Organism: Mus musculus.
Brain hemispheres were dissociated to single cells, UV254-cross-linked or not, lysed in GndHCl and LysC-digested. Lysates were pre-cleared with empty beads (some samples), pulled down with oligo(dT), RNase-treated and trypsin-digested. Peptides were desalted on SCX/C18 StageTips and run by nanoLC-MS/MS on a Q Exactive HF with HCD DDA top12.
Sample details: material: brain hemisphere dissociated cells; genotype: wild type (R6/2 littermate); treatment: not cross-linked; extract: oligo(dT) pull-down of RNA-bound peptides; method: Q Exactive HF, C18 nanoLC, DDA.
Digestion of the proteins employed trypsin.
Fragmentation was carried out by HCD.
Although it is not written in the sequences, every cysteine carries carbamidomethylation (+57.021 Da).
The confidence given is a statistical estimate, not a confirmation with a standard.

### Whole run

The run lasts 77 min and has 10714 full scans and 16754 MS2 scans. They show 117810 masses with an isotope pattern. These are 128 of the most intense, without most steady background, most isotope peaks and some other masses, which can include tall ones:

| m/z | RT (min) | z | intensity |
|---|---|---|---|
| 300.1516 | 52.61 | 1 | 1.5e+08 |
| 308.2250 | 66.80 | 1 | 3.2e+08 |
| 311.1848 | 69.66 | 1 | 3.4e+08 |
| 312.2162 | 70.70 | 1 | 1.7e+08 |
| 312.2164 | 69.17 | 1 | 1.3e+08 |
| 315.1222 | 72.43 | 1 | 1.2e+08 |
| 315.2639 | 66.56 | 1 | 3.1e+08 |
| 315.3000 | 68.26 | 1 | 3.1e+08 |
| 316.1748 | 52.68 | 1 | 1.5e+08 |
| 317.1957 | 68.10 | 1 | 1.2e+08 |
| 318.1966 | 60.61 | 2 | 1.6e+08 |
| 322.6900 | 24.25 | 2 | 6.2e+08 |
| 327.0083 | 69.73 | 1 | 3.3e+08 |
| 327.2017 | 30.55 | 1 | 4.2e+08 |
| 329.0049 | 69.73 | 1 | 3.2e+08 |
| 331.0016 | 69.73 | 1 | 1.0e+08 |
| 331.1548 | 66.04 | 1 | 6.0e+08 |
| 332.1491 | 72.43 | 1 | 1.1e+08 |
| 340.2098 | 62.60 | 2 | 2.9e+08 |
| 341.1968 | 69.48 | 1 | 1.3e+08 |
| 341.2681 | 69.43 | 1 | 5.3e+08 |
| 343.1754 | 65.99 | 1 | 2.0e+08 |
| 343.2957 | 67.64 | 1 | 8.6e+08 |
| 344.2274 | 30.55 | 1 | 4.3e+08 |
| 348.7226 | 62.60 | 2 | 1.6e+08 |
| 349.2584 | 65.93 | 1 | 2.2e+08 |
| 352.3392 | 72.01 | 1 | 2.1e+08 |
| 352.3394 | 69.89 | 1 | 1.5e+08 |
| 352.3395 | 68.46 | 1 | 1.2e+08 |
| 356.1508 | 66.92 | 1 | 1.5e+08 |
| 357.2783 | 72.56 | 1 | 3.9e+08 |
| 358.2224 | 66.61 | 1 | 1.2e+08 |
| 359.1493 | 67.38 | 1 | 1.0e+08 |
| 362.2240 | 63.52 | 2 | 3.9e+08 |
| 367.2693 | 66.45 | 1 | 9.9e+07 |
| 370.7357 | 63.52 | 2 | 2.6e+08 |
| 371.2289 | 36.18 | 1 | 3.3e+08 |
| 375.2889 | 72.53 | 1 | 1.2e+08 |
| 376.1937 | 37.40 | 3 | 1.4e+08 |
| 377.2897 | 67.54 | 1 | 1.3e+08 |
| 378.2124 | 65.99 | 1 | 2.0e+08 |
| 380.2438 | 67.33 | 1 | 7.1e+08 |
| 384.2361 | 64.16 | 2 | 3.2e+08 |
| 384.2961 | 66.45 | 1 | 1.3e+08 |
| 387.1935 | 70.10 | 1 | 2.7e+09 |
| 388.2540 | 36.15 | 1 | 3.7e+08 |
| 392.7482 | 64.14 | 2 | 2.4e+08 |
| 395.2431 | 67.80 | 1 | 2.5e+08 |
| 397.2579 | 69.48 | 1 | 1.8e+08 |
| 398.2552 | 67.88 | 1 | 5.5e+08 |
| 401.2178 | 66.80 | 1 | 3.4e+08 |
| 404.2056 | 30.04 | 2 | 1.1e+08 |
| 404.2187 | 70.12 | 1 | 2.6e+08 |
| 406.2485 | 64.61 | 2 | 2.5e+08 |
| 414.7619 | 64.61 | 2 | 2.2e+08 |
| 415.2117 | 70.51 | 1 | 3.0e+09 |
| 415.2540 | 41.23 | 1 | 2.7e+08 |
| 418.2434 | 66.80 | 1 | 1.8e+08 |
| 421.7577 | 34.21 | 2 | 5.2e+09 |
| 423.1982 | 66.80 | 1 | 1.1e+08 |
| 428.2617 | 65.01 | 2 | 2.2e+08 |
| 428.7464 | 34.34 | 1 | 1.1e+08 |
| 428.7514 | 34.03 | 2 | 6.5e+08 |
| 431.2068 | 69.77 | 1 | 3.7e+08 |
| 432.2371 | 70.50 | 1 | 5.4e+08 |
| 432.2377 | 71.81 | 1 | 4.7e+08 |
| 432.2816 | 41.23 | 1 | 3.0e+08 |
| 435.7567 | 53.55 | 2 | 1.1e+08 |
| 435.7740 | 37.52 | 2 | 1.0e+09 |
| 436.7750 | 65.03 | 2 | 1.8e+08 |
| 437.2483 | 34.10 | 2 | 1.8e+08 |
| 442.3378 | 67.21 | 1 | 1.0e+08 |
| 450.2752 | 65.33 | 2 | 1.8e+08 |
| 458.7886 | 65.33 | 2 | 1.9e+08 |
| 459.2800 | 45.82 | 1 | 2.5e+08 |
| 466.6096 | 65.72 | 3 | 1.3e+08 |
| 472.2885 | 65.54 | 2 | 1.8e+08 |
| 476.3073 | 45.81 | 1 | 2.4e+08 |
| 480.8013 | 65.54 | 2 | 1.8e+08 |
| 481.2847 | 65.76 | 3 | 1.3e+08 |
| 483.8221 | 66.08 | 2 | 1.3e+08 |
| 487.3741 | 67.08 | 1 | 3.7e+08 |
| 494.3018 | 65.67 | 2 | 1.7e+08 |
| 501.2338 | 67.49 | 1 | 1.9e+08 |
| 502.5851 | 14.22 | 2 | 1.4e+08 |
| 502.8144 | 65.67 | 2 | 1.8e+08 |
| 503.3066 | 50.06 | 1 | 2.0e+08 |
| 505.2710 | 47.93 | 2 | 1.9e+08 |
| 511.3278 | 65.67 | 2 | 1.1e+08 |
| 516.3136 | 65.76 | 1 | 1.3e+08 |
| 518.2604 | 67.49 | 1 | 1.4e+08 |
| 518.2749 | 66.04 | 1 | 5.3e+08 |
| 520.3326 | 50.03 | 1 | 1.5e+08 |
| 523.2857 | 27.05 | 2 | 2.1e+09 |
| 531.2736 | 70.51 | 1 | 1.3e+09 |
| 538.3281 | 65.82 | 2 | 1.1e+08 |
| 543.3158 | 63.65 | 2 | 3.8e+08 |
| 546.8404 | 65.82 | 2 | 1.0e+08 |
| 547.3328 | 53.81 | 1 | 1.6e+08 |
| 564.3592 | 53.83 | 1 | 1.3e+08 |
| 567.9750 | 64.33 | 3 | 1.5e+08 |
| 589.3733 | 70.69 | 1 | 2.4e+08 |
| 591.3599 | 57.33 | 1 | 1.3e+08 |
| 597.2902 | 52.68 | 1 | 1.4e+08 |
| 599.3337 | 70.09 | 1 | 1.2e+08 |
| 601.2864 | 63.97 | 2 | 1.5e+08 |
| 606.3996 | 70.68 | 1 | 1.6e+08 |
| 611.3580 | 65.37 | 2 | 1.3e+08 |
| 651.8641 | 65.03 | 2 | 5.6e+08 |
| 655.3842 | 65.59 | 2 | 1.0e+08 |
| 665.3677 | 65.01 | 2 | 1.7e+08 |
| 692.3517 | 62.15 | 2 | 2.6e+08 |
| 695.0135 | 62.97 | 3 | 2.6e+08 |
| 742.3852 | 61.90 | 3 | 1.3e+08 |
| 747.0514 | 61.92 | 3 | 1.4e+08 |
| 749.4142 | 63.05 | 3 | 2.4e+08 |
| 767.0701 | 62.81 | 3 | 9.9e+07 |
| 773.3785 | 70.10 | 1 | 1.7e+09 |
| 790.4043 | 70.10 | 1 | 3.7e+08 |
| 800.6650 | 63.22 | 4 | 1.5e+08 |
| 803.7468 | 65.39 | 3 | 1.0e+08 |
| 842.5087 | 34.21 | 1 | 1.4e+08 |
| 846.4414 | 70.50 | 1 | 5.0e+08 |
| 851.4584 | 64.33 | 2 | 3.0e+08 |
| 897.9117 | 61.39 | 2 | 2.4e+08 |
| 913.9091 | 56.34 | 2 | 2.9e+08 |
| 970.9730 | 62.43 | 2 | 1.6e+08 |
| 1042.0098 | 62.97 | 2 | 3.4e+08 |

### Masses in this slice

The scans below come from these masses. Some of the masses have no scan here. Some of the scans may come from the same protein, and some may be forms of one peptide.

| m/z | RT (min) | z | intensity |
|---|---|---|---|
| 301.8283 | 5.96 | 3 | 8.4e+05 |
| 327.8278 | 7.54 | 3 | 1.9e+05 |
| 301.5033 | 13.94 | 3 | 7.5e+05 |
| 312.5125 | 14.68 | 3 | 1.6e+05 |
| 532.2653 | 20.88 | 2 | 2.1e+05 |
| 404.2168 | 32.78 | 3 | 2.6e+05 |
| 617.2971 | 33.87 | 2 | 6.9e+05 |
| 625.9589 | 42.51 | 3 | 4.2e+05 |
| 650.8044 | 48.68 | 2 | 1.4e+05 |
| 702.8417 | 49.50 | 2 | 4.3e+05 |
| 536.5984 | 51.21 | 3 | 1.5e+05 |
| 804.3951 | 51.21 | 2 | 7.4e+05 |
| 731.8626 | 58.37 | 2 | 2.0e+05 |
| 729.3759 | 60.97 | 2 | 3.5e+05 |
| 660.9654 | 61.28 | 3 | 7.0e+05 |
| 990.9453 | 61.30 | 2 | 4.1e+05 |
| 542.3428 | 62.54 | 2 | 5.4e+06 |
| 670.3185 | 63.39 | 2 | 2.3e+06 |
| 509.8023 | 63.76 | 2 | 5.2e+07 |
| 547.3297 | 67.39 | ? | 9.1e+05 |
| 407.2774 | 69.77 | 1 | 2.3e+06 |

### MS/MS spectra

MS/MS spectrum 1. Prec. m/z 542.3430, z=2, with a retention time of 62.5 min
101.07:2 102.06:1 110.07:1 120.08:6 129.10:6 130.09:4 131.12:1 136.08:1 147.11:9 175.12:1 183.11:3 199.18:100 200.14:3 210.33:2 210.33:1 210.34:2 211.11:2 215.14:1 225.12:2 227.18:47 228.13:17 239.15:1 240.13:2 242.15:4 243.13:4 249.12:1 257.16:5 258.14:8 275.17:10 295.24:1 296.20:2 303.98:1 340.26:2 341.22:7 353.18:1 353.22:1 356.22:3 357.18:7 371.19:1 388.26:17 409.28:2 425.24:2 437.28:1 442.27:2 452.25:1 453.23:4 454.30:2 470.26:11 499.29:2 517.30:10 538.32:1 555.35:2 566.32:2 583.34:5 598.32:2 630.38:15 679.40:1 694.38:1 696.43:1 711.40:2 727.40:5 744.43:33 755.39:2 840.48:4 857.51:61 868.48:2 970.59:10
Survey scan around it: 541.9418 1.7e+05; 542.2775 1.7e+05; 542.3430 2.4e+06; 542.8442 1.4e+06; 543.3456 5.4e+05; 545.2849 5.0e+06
Interpreted peaks: {"199.18": "a2+", "857.51": "y7+", "227.18": "b2+", "744.43": "y6+", "388.26": "y3+", "228.13": "int(LN)", "630.38": "y5+", "470.26": "int(LNLE)", "517.30": "y4+", "970.59": "y8+", "275.17": "y2+", "147.11": "y1+", "258.14": "y2-NH3+", "341.22": "int(LLN)", "357.18": "int(NLE)", "129.10": "y1-H2O+", "727.40": "y6-NH3+", "257.16": "y2-H2O+", "242.15": "int(LQ)", "130.09": "y1-NH3+", "840.48": "y7-NH3+", "243.13": "int(LE)", "200.14": "int(LN-CO)", "356.22": "int(LEL)", "499.29": "y4-H2O+", "454.30": "b4+", "101.07": "imm. Q", "225.12": "int(LE-H2O)", "340.26": "b3+", "371.19": "int(ELQ)", "696.43": "b6+", "215.14": "int(LE-CO)", "353.18": "int(ELQ-H2O)", "102.06": "imm. E", "679.40": "b6-NH3+", "437.28": "b4-NH3+"}
Shortlist:
#1 LLLNLELQK: very strong

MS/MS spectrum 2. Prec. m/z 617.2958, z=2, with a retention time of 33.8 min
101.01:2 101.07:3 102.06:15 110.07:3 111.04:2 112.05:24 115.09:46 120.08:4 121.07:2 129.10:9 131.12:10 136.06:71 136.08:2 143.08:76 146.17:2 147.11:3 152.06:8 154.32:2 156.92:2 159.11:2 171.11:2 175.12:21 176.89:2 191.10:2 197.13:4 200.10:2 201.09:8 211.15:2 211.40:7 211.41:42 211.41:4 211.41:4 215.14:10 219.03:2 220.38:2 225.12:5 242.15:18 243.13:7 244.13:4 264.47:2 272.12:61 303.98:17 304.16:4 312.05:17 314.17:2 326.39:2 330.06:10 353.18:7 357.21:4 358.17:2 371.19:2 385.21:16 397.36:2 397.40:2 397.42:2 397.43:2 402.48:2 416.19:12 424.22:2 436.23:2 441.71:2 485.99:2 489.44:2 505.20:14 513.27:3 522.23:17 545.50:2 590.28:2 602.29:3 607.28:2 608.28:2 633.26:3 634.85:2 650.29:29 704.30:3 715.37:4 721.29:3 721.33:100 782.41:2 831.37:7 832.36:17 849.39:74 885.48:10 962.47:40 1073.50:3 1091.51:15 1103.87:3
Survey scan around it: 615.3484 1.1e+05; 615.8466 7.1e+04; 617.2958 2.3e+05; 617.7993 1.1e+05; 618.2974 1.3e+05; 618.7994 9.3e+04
Interpreted peaks: {"721.33": "y5+", "143.08": "b2+", "849.39": "y6+", "272.12": "b3+", "115.09": "a2+", "962.47": "y7+", "650.29": "y4+", "175.12": "y1+", "242.15": "int(LQ)", "522.23": "y3+", "832.36": "y6-NH3+", "385.21": "b4+", "102.06": "imm. E", "1091.51": "y8+", "505.20": "y3-NH3+", "416.19": "y6-H2O++", "215.14": "int(EL-CO)", "201.09": "int(AE)", "831.37": "y6-H2O+", "243.13": "int(EL)", "353.18": "int(ELQ-H2O)", "225.12": "int(EL-H2O)", "304.16": "y2+", "357.21": "a4+", "244.13": "a3+", "101.07": "imm. Q", "1073.50": "y8-H2O+", "704.30": "y5-NH3+", "513.27": "b5+", "633.26": "y4-NH3+", "371.19": "int(ELQ)", "200.10": "int(QA)", "314.17": "int(AEL)"}
Shortlist:
#1 AAELQAQW[Dioxidation]ER: strong

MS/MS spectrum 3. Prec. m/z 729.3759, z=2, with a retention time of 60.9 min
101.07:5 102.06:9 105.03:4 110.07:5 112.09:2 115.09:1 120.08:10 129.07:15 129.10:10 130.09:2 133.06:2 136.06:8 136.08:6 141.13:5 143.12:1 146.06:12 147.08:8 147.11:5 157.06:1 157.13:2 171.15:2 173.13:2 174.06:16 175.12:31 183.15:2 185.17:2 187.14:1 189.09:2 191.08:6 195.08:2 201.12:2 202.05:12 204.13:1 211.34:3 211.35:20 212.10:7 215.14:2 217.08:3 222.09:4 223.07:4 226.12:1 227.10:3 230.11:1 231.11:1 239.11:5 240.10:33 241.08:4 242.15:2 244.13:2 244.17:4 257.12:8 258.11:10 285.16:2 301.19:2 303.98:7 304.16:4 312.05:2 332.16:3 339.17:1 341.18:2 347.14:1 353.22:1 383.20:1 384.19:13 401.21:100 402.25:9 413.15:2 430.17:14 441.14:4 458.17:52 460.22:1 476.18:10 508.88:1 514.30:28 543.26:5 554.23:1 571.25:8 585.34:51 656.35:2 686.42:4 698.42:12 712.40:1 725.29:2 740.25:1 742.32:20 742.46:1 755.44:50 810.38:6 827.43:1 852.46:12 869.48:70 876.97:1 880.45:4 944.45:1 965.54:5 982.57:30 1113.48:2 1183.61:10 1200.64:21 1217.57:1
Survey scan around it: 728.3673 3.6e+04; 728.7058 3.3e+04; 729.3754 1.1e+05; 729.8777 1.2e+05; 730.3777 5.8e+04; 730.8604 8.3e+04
Interpreted peaks: {"401.21": "y3+", "869.48": "y8+", "458.17": "b3-H2O+", "585.34": "y5+", "755.44": "y7+", "240.10": "b2-H2O+", "175.12": "y1+", "982.57": "y9+", "514.30": "y4+", "1200.64": "y10+", "742.32": "b6-H2O+", "384.19": "y3-NH3+", "852.46": "y8-NH3+", "698.42": "y6+", "258.11": "b2+", "1183.61": "y10-NH3+", "476.18": "b3+", "102.06": "a1+", "571.25": "b4-H2O+", "965.54": "y9-NH3+", "101.07": "imm. Q", "304.16": "y2+", "241.08": "b2-NH3+", "227.10": "int(PE)", "332.16": "int(W[Dioxidation]L)", "285.16": "int(LNG)", "112.09": "imm. R-NH3", "242.15": "int(GLA)", "347.14": "int(QW[Dioxidation])", "944.45": "b8+", "460.22": "int(QW[Dioxidation]L)", "230.11": "a2+", "383.20": "y3-H2O+"}
Shortlist:
#1 EQW[Dioxidation]LNGLALPER: strong

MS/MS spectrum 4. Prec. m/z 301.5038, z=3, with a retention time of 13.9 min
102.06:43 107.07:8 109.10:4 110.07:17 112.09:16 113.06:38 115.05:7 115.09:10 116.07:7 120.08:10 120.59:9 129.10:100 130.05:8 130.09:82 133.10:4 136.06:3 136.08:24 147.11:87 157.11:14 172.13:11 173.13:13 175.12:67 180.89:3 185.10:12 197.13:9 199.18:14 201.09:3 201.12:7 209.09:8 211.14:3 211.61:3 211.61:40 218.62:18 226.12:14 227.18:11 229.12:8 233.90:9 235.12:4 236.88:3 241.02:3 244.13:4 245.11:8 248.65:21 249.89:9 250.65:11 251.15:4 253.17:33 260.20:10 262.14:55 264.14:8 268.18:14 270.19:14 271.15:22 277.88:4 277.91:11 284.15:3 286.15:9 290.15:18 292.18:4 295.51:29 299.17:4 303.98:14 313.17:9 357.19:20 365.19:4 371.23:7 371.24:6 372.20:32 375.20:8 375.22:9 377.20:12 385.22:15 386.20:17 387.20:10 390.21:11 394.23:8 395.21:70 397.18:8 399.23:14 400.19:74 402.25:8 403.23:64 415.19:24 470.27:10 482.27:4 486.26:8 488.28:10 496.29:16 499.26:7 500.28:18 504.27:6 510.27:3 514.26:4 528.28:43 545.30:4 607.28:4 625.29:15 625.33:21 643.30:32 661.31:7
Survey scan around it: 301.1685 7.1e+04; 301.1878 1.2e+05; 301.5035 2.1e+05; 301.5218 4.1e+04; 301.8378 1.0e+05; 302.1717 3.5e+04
Interpreted peaks: {"129.10": "y1-H2O+", "147.11": "y1+", "130.09": "y1-NH3+", "395.21": "y6++", "262.14": "y2+", "102.06": "imm. E", "528.28": "b4+", "253.17": "b2-NH3+", "415.19": "int(REE)", "500.28": "a4+", "386.20": "y6-H2O++", "112.09": "imm. R-NH3", "270.19": "b2+", "399.23": "b3+", "375.22": "y3+", "486.26": "y4-H2O+", "245.11": "y2-NH3+", "397.18": "int(REE-H2O)", "371.24": "a3+", "504.27": "y4+", "244.13": "y2-H2O+", "510.27": "b4-H2O+"}
Shortlist:
#1 IREEIDK: strong

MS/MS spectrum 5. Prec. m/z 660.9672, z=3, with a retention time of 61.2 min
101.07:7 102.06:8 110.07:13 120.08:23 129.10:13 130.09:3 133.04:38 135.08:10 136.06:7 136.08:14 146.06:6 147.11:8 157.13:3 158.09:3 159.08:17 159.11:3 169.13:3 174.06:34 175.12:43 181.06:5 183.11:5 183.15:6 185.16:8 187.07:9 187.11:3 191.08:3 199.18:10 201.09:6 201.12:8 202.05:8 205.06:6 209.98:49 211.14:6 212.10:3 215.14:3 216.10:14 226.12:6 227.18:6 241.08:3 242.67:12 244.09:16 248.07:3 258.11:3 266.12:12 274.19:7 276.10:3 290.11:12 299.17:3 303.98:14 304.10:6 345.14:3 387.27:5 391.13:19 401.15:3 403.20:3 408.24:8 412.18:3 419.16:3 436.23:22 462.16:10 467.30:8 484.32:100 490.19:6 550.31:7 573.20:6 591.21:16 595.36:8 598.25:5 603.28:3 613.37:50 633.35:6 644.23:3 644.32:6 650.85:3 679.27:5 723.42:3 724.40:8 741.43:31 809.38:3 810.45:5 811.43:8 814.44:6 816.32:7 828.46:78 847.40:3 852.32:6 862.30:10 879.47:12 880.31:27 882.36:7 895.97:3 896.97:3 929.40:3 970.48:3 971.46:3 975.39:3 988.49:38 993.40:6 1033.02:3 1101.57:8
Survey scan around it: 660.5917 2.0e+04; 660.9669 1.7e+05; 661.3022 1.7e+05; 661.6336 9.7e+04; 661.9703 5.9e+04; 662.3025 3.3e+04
Interpreted peaks: {"484.32": "y4+", "828.46": "y7+", "613.37": "y5+", "175.12": "y1+", "988.49": "y8+", "133.04": "imm. C(cam)", "741.43": "y6+", "880.31": "b8+", "391.13": "b4+", "159.08": "a2+", "244.09": "b3+", "591.21": "b6+", "216.10": "a3+", "242.67": "y4++", "290.11": "int(AW[Dioxidation])", "862.30": "b8-H2O+", "462.16": "b5+", "187.07": "b2+", "595.36": "y5-H2O+", "724.40": "y6-NH3+", "467.30": "y4-NH3+", "102.06": "imm. E", "1101.57": "y9+", "811.43": "y7-NH3+", "816.32": "b8-CH4SO+", "101.07": "imm. Q", "274.19": "y2+", "211.14": "int(PL)", "993.40": "b9+", "573.20": "b6-H2O+", "490.19": "int(AEAW[Dioxidation])", "183.15": "int(PL-CO)", "201.09": "int(AE)", "205.06": "int(GM[Oxidation])", "852.32": "a8+", "387.27": "y3+", "598.25": "b7-CH4SO+", "810.45": "y7-H2O+", "971.46": "y8-NH3+", "248.07": "int(CS)", "929.40": "b9-CH4SO+", "970.48": "y8-H2O+", "401.15": "int(EAW[Dioxidation]-H2O)", "644.23": "b7-H2O+", "345.14": "int(SQE)", "723.42": "y6-H2O+", "403.20": "int(AW[Dioxidation]L)", "419.16": "int(EAW[Dioxidation])", "158.09": "y1-NH3+", "975.39": "b9-H2O+", "276.10": "int(AGM[Oxidation])", "258.11": "int(QE)"}
Shortlist:
#1 DAGM[Oxidation]AEAW[Dioxidation]LCSQEPLVR: strong

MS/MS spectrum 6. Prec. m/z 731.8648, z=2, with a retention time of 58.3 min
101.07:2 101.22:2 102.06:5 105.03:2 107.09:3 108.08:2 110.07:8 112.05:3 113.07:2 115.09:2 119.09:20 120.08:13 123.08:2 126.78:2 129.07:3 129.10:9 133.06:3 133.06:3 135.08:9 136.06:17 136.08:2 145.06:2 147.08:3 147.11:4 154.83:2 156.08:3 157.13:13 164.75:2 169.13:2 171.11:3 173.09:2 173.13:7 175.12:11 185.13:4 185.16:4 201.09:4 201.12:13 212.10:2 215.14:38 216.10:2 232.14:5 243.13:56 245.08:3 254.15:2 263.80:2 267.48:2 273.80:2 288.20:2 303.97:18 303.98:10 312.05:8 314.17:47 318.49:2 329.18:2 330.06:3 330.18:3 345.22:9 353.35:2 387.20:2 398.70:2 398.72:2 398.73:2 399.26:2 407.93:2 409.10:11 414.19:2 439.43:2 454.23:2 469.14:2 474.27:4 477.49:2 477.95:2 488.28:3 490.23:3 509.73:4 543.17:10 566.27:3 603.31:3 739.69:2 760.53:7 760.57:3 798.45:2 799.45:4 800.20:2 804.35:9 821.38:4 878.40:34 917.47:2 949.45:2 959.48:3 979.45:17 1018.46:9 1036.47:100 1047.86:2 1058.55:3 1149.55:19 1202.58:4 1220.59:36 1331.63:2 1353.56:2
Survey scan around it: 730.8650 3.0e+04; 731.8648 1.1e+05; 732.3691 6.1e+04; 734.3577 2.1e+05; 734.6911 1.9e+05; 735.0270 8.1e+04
Interpreted peaks: {"1036.47": "y9+", "243.13": "b2+", "314.17": "b3+", "215.14": "a2+", "1220.59": "y11+", "878.40": "y7+", "1149.55": "y10+", "979.45": "y8+", "157.13": "int(AL-CO)", "175.12": "y1+", "345.22": "y3+", "804.35": "y6-NH3+", "1018.46": "y9-H2O+", "232.14": "y2+", "102.06": "imm. E", "509.73": "y9-H2O++", "474.27": "y4+", "185.13": "int(AL)", "201.09": "int(EA)", "1202.58": "y11-H2O+", "821.38": "y6+", "566.27": "y10-H2O++", "490.23": "y8++", "603.31": "y5+", "171.11": "int(LG)", "173.09": "int(EA-CO)", "1331.63": "y12-H2O+", "329.18": "int(LGTG)", "216.10": "int(GTG)"}
Shortlist:
#1 LEALGTGW[Dioxidation]EELGR: strong

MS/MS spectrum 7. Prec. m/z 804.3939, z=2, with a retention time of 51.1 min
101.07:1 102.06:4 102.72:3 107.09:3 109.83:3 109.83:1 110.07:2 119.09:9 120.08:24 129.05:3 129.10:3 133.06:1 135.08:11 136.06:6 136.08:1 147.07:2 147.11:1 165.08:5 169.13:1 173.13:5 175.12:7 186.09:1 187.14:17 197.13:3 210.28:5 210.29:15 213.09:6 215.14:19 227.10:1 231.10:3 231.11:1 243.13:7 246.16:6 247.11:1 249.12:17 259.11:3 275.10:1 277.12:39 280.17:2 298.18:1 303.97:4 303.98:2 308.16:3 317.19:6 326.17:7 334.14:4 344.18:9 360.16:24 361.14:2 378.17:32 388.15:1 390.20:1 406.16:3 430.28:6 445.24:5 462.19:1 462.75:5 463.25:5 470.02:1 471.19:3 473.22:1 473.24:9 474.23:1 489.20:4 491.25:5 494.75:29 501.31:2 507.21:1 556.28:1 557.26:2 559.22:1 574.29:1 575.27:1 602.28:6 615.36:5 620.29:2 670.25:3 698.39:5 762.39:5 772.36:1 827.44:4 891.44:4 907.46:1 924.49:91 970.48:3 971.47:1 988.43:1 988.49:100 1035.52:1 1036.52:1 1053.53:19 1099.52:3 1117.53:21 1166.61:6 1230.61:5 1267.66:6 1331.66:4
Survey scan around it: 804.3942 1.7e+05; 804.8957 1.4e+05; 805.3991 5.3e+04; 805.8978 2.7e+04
Interpreted peaks: {"988.49": "y9+", "924.49": "y9-CH4SO+", "277.12": "b2+", "378.17": "b3+", "494.75": "y9++", "120.08": "imm. F", "360.16": "b3-H2O+", "1117.53": "y10+", "1053.53": "y10-CH4SO+", "215.14": "int(TL)", "249.12": "a2+", "187.14": "int(TL-CO)", "344.18": "int(ETL)", "473.24": "b4-H2O+", "326.17": "int(ETL-H2O)", "175.12": "y1+", "243.13": "int(LE)", "602.28": "b5-H2O+", "317.19": "y3+", "246.16": "y2+", "1166.61": "y11-CH4SO+", "213.09": "int(ET-H2O)", "430.28": "y4+", "1267.66": "y12-CH4SO+", "1230.61": "y11+", "491.25": "b4+", "463.25": "a4+", "615.36": "y6+", "698.39": "y7-CH4SO+", "762.39": "y7+", "462.75": "y9-CH4SO++", "1331.66": "y12+", "102.06": "imm. E", "827.44": "y8-CH4SO+", "891.44": "y8+", "1099.52": "y10-H2O+", "231.10": "int(ET)", "197.13": "int(TL-H2O)", "970.48": "y9-H2O+", "259.11": "b2-H2O+", "620.29": "b5+", "501.31": "y5+", "227.10": "int(EP)", "559.22": "int(PEM[Oxidation]NA)", "473.22": "int(ETLE)", "971.47": "y9-NH3+"}
Shortlist:
#1 FETLEPEM[Oxidation]NALAAR: very strong

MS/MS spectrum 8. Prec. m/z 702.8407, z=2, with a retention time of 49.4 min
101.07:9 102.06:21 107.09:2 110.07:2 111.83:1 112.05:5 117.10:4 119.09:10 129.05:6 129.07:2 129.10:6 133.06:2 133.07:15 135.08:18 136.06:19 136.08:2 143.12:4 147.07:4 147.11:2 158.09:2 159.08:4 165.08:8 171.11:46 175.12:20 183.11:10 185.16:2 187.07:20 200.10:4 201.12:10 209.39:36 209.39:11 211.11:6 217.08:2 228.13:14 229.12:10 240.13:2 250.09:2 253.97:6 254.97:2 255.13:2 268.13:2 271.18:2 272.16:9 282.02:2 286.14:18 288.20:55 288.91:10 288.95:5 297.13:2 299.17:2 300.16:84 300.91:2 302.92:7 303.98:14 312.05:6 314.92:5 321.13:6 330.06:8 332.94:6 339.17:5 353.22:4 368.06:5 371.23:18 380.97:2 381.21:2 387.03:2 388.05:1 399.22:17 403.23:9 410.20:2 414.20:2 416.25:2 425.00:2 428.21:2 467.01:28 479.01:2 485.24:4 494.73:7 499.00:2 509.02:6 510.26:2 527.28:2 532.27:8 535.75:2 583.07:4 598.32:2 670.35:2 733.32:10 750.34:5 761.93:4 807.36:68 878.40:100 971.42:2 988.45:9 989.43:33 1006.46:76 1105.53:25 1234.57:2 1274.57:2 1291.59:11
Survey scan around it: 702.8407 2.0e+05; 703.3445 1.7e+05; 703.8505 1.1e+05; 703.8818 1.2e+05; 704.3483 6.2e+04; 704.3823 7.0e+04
Interpreted peaks: {"878.40": "y7+", "300.16": "b3+", "1006.46": "y8+", "807.36": "y6+", "288.20": "y2+", "171.11": "b2+", "989.43": "y8-NH3+", "1105.53": "y9+", "102.06": "imm. E", "187.07": "int(GE)", "175.12": "y1+", "371.23": "a4+", "286.14": "int(GEV)", "399.22": "b4+", "228.13": "int(VQ)", "1291.59": "y11+", "229.12": "int(EV)", "201.12": "int(EV-CO)", "733.32": "y5-NH3+", "101.07": "imm. Q", "272.16": "a3+", "988.45": "y8-H2O+", "403.23": "y3+", "532.27": "y4+", "494.73": "y8-H2O++", "211.11": "int(EV-H2O)", "750.34": "y5+", "143.12": "a2+", "200.10": "int(QA)", "159.08": "int(GE-CO)", "414.20": "int(GEVQ)", "598.32": "b6+", "527.28": "b5+", "129.07": "int(AG)", "1274.57": "y11-NH3+", "1234.57": "y10+", "299.17": "int(VQA)", "510.26": "b5-NH3+", "271.18": "y2-NH3+", "428.21": "int(EVQA)", "158.09": "y1-NH3+", "268.13": "int(GEV-H2O)", "381.21": "b4-H2O+"}
Shortlist:
#1 LGEVQAGW[Dioxidation]EDLR: strong

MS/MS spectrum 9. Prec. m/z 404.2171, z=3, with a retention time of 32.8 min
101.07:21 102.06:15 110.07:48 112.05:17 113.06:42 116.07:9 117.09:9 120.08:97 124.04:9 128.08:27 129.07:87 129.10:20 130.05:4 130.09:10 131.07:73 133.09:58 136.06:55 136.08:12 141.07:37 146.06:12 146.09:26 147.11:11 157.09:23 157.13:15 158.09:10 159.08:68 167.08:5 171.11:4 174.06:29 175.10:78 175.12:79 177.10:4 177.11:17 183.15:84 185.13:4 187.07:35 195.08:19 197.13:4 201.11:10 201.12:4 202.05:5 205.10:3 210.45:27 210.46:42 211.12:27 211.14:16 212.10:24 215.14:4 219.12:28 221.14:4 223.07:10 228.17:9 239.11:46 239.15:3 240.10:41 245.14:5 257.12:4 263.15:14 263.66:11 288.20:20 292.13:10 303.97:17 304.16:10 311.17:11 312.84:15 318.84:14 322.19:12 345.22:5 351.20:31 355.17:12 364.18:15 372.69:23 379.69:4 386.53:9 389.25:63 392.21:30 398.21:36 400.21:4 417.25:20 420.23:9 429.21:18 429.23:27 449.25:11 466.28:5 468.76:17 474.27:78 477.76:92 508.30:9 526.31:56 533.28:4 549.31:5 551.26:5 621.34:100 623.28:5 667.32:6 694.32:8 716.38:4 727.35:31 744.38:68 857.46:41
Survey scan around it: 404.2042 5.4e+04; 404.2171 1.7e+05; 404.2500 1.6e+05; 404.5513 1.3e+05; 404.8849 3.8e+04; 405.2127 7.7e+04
Interpreted peaks: {"477.76": "y7++", "175.12": "y1+", "744.38": "y5+", "389.25": "y3+", "526.31": "y4+", "110.07": "imm. H", "239.11": "b2-H2O+", "857.46": "y6+", "240.10": "b2-NH3+", "398.21": "prec-H2O+++", "727.35": "y5-NH3+", "429.23": "y6++", "372.69": "y5++", "101.07": "a1+", "288.20": "y2+", "429.21": "int(PIW[Dioxidation])", "468.76": "y7-H2O++", "364.18": "y5-NH3++", "318.84": "y7+++", "263.66": "y4++", "449.25": "b4-H2O+", "158.09": "y1-NH3+", "508.30": "y4-H2O+", "420.23": "y6-H2O++", "667.32": "b5-H2O+", "533.28": "y8-NH3++", "257.12": "b2+"}
Shortlist:
#1 QQPIW[Dioxidation]HTLR: strong

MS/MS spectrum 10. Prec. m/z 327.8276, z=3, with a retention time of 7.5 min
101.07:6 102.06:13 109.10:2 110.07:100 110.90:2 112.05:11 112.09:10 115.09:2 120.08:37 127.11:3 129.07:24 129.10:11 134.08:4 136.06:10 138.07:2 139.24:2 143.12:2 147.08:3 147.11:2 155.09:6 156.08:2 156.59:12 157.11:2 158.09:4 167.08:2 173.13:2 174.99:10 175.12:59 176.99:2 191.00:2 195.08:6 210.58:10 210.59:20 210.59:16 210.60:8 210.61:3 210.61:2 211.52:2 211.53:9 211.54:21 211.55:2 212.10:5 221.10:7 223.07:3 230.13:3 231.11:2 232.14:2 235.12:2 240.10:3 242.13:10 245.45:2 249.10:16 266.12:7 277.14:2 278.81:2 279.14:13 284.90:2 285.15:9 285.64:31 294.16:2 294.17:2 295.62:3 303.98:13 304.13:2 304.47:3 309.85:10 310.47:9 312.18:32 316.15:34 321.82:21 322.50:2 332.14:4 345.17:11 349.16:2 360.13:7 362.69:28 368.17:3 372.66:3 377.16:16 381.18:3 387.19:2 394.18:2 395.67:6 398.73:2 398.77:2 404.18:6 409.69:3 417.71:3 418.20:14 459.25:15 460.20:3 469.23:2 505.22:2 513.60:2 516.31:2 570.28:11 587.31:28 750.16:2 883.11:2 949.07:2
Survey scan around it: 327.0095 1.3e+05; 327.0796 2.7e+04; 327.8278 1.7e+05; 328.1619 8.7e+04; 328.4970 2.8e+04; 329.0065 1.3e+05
Interpreted peaks: {"110.07": "imm. H", "175.12": "y1+", "120.08": "imm. F", "312.18": "y2+", "285.64": "y4-NH3++", "362.69": "y5++", "587.31": "y4+", "321.82": "prec-H2O+++", "377.16": "b3-H2O+", "459.25": "y3+", "418.20": "y6-NH3++", "102.06": "a1+", "156.59": "y2++", "570.28": "y4-NH3+", "242.13": "y5+++", "112.09": "imm. R-NH3", "266.12": "int(QH)", "404.18": "b6++", "101.07": "imm. Q", "395.67": "b6-NH3++", "158.09": "y1-NH3+", "240.10": "b2-H2O+", "230.13": "y3++", "394.18": "int(QHQ)", "294.16": "y4++", "157.11": "y1-H2O+", "505.22": "b4-H2O+", "294.17": "y2-H2O+"}
Shortlist:
#1 EQHQFHR: very strong

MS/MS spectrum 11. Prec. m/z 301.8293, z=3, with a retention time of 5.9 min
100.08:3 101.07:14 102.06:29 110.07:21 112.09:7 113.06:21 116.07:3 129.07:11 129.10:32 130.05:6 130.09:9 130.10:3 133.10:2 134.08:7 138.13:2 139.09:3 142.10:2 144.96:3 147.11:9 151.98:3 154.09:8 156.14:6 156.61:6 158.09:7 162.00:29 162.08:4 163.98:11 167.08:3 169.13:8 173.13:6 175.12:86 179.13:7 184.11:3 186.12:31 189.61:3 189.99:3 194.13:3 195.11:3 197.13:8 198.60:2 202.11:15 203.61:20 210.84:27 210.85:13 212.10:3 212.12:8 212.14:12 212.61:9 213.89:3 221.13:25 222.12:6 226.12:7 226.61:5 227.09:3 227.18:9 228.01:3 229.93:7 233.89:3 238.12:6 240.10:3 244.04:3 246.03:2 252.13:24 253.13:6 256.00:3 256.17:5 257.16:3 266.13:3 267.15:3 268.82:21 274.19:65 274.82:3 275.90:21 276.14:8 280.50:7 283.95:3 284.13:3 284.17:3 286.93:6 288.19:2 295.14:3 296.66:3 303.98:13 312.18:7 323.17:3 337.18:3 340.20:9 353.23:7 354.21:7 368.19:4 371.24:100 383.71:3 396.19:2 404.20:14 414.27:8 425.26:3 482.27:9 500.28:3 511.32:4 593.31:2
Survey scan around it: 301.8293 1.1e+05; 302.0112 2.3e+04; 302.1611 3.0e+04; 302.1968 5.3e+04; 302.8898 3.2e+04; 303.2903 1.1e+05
Interpreted peaks: {"371.24": "y3+", "175.12": "y1+", "274.19": "y2+", "186.12": "y3++", "102.06": "imm. E", "101.07": "imm. Q", "404.20": "b3+", "212.14": "b2-CH4SO+", "482.27": "y4-H2O+", "340.20": "b3-CH4SO+", "276.14": "b2+", "280.50": "prec-CH4SO+++", "158.09": "y1-NH3+", "354.21": "y3-NH3+", "353.23": "y3-H2O+", "112.09": "imm. R-NH3", "500.28": "y4+", "257.16": "y2-NH3+"}
Shortlist:
#1 M[Oxidation]KQEPVR: very strong

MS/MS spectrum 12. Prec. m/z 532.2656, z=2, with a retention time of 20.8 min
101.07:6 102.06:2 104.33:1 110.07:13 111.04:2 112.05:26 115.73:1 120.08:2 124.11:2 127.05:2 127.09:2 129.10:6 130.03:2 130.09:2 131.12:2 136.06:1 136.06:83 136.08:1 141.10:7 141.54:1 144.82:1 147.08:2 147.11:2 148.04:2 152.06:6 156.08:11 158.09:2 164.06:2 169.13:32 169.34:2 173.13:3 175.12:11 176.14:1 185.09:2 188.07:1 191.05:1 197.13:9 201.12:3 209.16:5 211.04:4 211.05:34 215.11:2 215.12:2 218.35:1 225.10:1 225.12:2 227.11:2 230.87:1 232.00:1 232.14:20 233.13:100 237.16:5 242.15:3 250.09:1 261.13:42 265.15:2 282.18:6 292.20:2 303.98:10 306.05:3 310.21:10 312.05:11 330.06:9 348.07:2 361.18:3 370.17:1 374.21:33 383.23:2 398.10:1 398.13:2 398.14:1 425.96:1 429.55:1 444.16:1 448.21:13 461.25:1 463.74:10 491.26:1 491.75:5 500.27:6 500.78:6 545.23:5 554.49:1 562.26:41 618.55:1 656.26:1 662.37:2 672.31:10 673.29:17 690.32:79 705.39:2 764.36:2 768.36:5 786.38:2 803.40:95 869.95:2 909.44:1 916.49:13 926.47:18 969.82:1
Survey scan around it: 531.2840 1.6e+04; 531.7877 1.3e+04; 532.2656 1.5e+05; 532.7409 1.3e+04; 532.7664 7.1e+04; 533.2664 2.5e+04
Interpreted peaks: {"233.13": "a2+", "803.40": "y7+", "690.32": "y6+", "261.13": "b2+", "562.26": "y5+", "374.21": "b3+", "232.14": "y2+", "673.29": "y6-NH3+", "448.21": "y4+", "916.49": "y8+", "175.12": "y1+", "310.21": "b3-CH4SO+", "672.31": "y6-H2O+", "197.13": "b2-CH4SO+", "500.27": "prec-CH4SO++", "101.07": "imm. Q", "545.23": "y5-NH3+", "242.15": "int(LQ)", "361.18": "y3+", "158.09": "y1-NH3+", "102.06": "imm. E", "786.38": "y7-NH3+", "215.11": "y2-NH3+"}
Shortlist:
#1 M[Oxidation]LLQNSEGR: very strong

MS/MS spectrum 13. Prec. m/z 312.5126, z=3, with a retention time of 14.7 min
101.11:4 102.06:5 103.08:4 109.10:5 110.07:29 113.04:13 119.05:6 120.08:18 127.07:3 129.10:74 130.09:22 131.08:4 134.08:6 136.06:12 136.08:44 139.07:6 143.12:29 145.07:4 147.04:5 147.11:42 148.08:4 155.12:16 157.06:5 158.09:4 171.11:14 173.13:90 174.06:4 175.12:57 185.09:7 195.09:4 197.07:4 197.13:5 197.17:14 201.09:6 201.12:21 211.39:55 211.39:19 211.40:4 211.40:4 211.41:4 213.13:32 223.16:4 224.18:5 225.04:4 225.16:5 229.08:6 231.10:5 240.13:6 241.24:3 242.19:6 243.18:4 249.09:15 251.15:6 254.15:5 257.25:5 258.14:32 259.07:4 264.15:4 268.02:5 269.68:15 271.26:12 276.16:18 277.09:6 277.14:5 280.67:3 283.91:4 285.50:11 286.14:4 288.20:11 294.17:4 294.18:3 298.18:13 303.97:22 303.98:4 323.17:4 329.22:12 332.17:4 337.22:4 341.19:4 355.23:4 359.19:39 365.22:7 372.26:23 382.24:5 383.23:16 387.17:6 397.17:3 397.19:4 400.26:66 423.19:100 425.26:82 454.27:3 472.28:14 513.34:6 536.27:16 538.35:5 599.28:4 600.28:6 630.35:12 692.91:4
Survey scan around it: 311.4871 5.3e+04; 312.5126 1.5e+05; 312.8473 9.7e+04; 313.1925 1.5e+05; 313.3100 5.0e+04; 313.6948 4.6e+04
Interpreted peaks: {"423.19": "y3+", "129.10": "y1-H2O+", "400.26": "b4+", "147.11": "y1+", "359.19": "y3-CH4SO+", "258.14": "y2-H2O+", "372.26": "a4+", "130.09": "y1-NH3+", "276.16": "y2+", "383.23": "b4-NH3+", "536.27": "y4+", "472.28": "y4-CH4SO+", "630.35": "y6-CH4SO+", "329.22": "b3+", "513.34": "b5+", "242.19": "b2+", "382.24": "b4-H2O+", "224.18": "b2-H2O+", "225.16": "b2-NH3+", "102.06": "imm. E", "101.11": "a1+"}
Shortlist:
#1 KLSAIM[Oxidation]EK: very strong

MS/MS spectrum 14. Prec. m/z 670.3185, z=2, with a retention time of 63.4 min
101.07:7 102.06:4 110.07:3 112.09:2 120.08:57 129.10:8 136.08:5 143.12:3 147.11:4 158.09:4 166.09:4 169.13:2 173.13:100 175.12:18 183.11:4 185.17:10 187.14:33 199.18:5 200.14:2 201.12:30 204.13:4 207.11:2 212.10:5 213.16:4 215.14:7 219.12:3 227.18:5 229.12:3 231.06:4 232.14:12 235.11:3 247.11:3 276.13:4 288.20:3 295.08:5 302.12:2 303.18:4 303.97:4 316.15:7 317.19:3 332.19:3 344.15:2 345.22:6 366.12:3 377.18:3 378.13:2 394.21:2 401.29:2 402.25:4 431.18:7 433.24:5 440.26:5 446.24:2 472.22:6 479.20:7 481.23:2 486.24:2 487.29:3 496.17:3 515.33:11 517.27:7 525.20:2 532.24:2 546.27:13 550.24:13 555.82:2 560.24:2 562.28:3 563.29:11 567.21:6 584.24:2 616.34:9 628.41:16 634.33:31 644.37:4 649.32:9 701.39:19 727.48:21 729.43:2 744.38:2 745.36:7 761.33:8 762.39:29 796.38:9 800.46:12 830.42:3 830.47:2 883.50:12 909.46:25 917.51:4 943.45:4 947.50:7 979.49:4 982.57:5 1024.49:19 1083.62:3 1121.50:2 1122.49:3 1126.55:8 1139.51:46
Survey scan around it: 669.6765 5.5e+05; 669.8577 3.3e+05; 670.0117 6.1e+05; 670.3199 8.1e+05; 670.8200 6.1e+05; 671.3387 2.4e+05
Interpreted peaks: {"173.13": "a2+", "120.08": "imm. F", "1139.51": "y9+", "634.33": "y5+", "201.12": "b2+", "762.39": "y6+", "909.46": "y7+", "1024.49": "y8+", "175.12": "y1+", "546.27": "y4-NH3+", "232.14": "y2+", "563.29": "y4+", "745.36": "y6-NH3+", "316.15": "b3+", "101.07": "imm. Q", "431.18": "b4+", "345.22": "y3+", "231.06": "int(DD)", "276.13": "int(FQ)", "183.11": "b2-H2O+", "158.09": "y1-NH3+", "1122.49": "y9-NH3+", "229.12": "int(LD)", "1121.50": "y9-H2O+", "378.13": "int(DDF)", "560.24": "b5-H2O+", "344.15": "int(LDD)", "112.09": "imm. R-NH3"}
Shortlist:
#1 SLDDFQAW[Dioxidation]LGR: strong

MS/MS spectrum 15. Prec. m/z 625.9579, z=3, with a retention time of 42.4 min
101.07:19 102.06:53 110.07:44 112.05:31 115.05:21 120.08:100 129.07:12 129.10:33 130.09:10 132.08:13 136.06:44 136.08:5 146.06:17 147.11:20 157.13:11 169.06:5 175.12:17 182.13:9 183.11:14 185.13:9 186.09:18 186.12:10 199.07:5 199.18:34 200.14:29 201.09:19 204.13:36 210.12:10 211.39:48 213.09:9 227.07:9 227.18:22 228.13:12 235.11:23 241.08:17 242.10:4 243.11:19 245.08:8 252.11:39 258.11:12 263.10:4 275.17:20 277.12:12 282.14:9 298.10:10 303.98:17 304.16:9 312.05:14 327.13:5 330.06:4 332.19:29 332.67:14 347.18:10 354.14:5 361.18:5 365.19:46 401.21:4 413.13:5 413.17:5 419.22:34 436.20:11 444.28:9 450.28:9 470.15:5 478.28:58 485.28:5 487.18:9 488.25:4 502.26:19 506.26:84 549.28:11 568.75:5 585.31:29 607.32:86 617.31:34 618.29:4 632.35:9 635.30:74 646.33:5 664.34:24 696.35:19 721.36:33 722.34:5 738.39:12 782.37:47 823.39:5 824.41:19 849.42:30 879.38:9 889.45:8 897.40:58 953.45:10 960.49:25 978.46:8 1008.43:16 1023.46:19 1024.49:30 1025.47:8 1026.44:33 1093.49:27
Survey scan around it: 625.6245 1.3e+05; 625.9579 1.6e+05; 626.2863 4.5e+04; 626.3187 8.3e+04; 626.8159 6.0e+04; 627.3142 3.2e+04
Interpreted peaks: nothing assigned
Shortlist: no reliable match
Several fragments fit a peptide of similar m/z: QVAEQFLNM[Oxidation]R/2 at m/z 626.31, with y1+ 175.12, b2+ 228.13, y3+ 436.20, y4+ 549.28, y5+ 696.35, y6+ 824.41, y7+ 953.45, y8+ 1024.49

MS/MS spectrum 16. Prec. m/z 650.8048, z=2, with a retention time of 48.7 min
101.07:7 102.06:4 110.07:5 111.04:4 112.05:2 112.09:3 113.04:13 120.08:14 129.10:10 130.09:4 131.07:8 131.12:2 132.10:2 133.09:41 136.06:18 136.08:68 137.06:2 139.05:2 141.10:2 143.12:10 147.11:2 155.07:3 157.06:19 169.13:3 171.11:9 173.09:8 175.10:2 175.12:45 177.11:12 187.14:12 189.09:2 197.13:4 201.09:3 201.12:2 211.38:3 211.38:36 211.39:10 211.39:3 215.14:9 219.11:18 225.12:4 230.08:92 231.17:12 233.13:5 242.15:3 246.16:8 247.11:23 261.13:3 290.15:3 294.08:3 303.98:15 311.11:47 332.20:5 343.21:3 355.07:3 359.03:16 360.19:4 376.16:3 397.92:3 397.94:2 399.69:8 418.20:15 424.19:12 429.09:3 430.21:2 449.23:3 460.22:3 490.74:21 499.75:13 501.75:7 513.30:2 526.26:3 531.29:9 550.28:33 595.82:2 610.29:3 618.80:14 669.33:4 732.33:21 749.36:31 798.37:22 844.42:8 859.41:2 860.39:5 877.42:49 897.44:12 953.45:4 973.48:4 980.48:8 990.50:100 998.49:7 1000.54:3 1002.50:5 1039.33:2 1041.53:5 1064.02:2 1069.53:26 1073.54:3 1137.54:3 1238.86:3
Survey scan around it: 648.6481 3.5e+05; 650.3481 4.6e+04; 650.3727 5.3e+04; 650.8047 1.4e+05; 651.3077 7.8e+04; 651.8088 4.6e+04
Interpreted peaks: {"990.50": "y7+", "136.08": "imm. Y", "877.42": "y6+", "311.11": "b2+", "175.12": "y1+", "749.36": "y5+", "247.11": "b2-CH4SO+", "732.33": "y5-NH3+", "418.20": "y3+", "618.80": "prec-CH4SO++", "424.19": "b3+", "531.29": "y4+", "101.07": "imm. Q", "860.39": "y6-NH3+", "973.48": "y7-NH3+", "360.19": "b3-CH4SO+", "290.15": "y2+", "460.22": "int(IQW[Dioxidation])", "1137.54": "y8+", "112.09": "imm. R-NH3", "1073.54": "y8-CH4SO+", "430.21": "y6-H2O++", "859.41": "y6-H2O+"}
Shortlist:
#1 YM[Oxidation]IQW[Dioxidation]IQDR: strong

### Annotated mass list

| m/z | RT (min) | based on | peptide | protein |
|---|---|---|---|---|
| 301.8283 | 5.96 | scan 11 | M[Oxidation]KQEPVR | Rhob (or a close relative) |
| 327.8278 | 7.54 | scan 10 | EQHQFHR | Sptbn2 |
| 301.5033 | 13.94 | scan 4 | IREEIDK | - |
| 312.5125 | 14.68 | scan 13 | KLSAIM[Oxidation]EK | Ak1 |
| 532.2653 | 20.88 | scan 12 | M[Oxidation]LLQNSEGR | Snrnp200 |
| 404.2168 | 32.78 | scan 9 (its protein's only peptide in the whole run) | QQPIW[Dioxidation]HTLR | Kiaa0513 (rests on one peptide) |
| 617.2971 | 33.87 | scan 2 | AAELQAQW[Dioxidation]ER | Sptbn2 |
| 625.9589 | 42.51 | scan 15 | unknown | - |
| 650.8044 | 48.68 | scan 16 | YM[Oxidation]IQW[Dioxidation]IQDR | Enpp6 |
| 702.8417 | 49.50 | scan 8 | LGEVQAGW[Dioxidation]EDLR | Sptbn2 |
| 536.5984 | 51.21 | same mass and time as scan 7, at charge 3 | FETLEPEM[Oxidation]NALAAR | Sptbn2 |
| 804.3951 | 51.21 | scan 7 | FETLEPEM[Oxidation]NALAAR | Sptbn2 |
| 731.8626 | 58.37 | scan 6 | LEALGTGW[Dioxidation]EELGR | Sptbn2 |
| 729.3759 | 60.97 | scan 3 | EQW[Dioxidation]LNGLALPER | Sptbn2 |
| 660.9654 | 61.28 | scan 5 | DAGM[Oxidation]AEAW[Dioxidation]LCSQEPLVR | Sptbn2 |
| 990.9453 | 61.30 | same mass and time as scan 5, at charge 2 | DAGM[Oxidation]AEAW[Dioxidation]LCSQEPLVR | Sptbn2 |
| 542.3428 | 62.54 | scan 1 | LLLNLELQK | Sptbn2 |
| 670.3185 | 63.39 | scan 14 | SLDDFQAW[Dioxidation]LGR | Sptbn2 |
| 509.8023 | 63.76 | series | likely a PEG-type polymer or detergent, one of a series 44.026 Da apart in neutral mass | - |
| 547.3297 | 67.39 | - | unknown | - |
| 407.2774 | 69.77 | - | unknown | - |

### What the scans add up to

- Scans 1, 2, 3, 5, 6, 7, 8, 10 and 14: 9 peptides of Spectrin beta chain (Sptbn2, Q68FG2). These scans cover residues 527-535, 722-731, 872-883, 894-907, 1040-1051, 1073-1083, 1147-1159, 1489-1495 and 2021-2037 of its 2388 residues.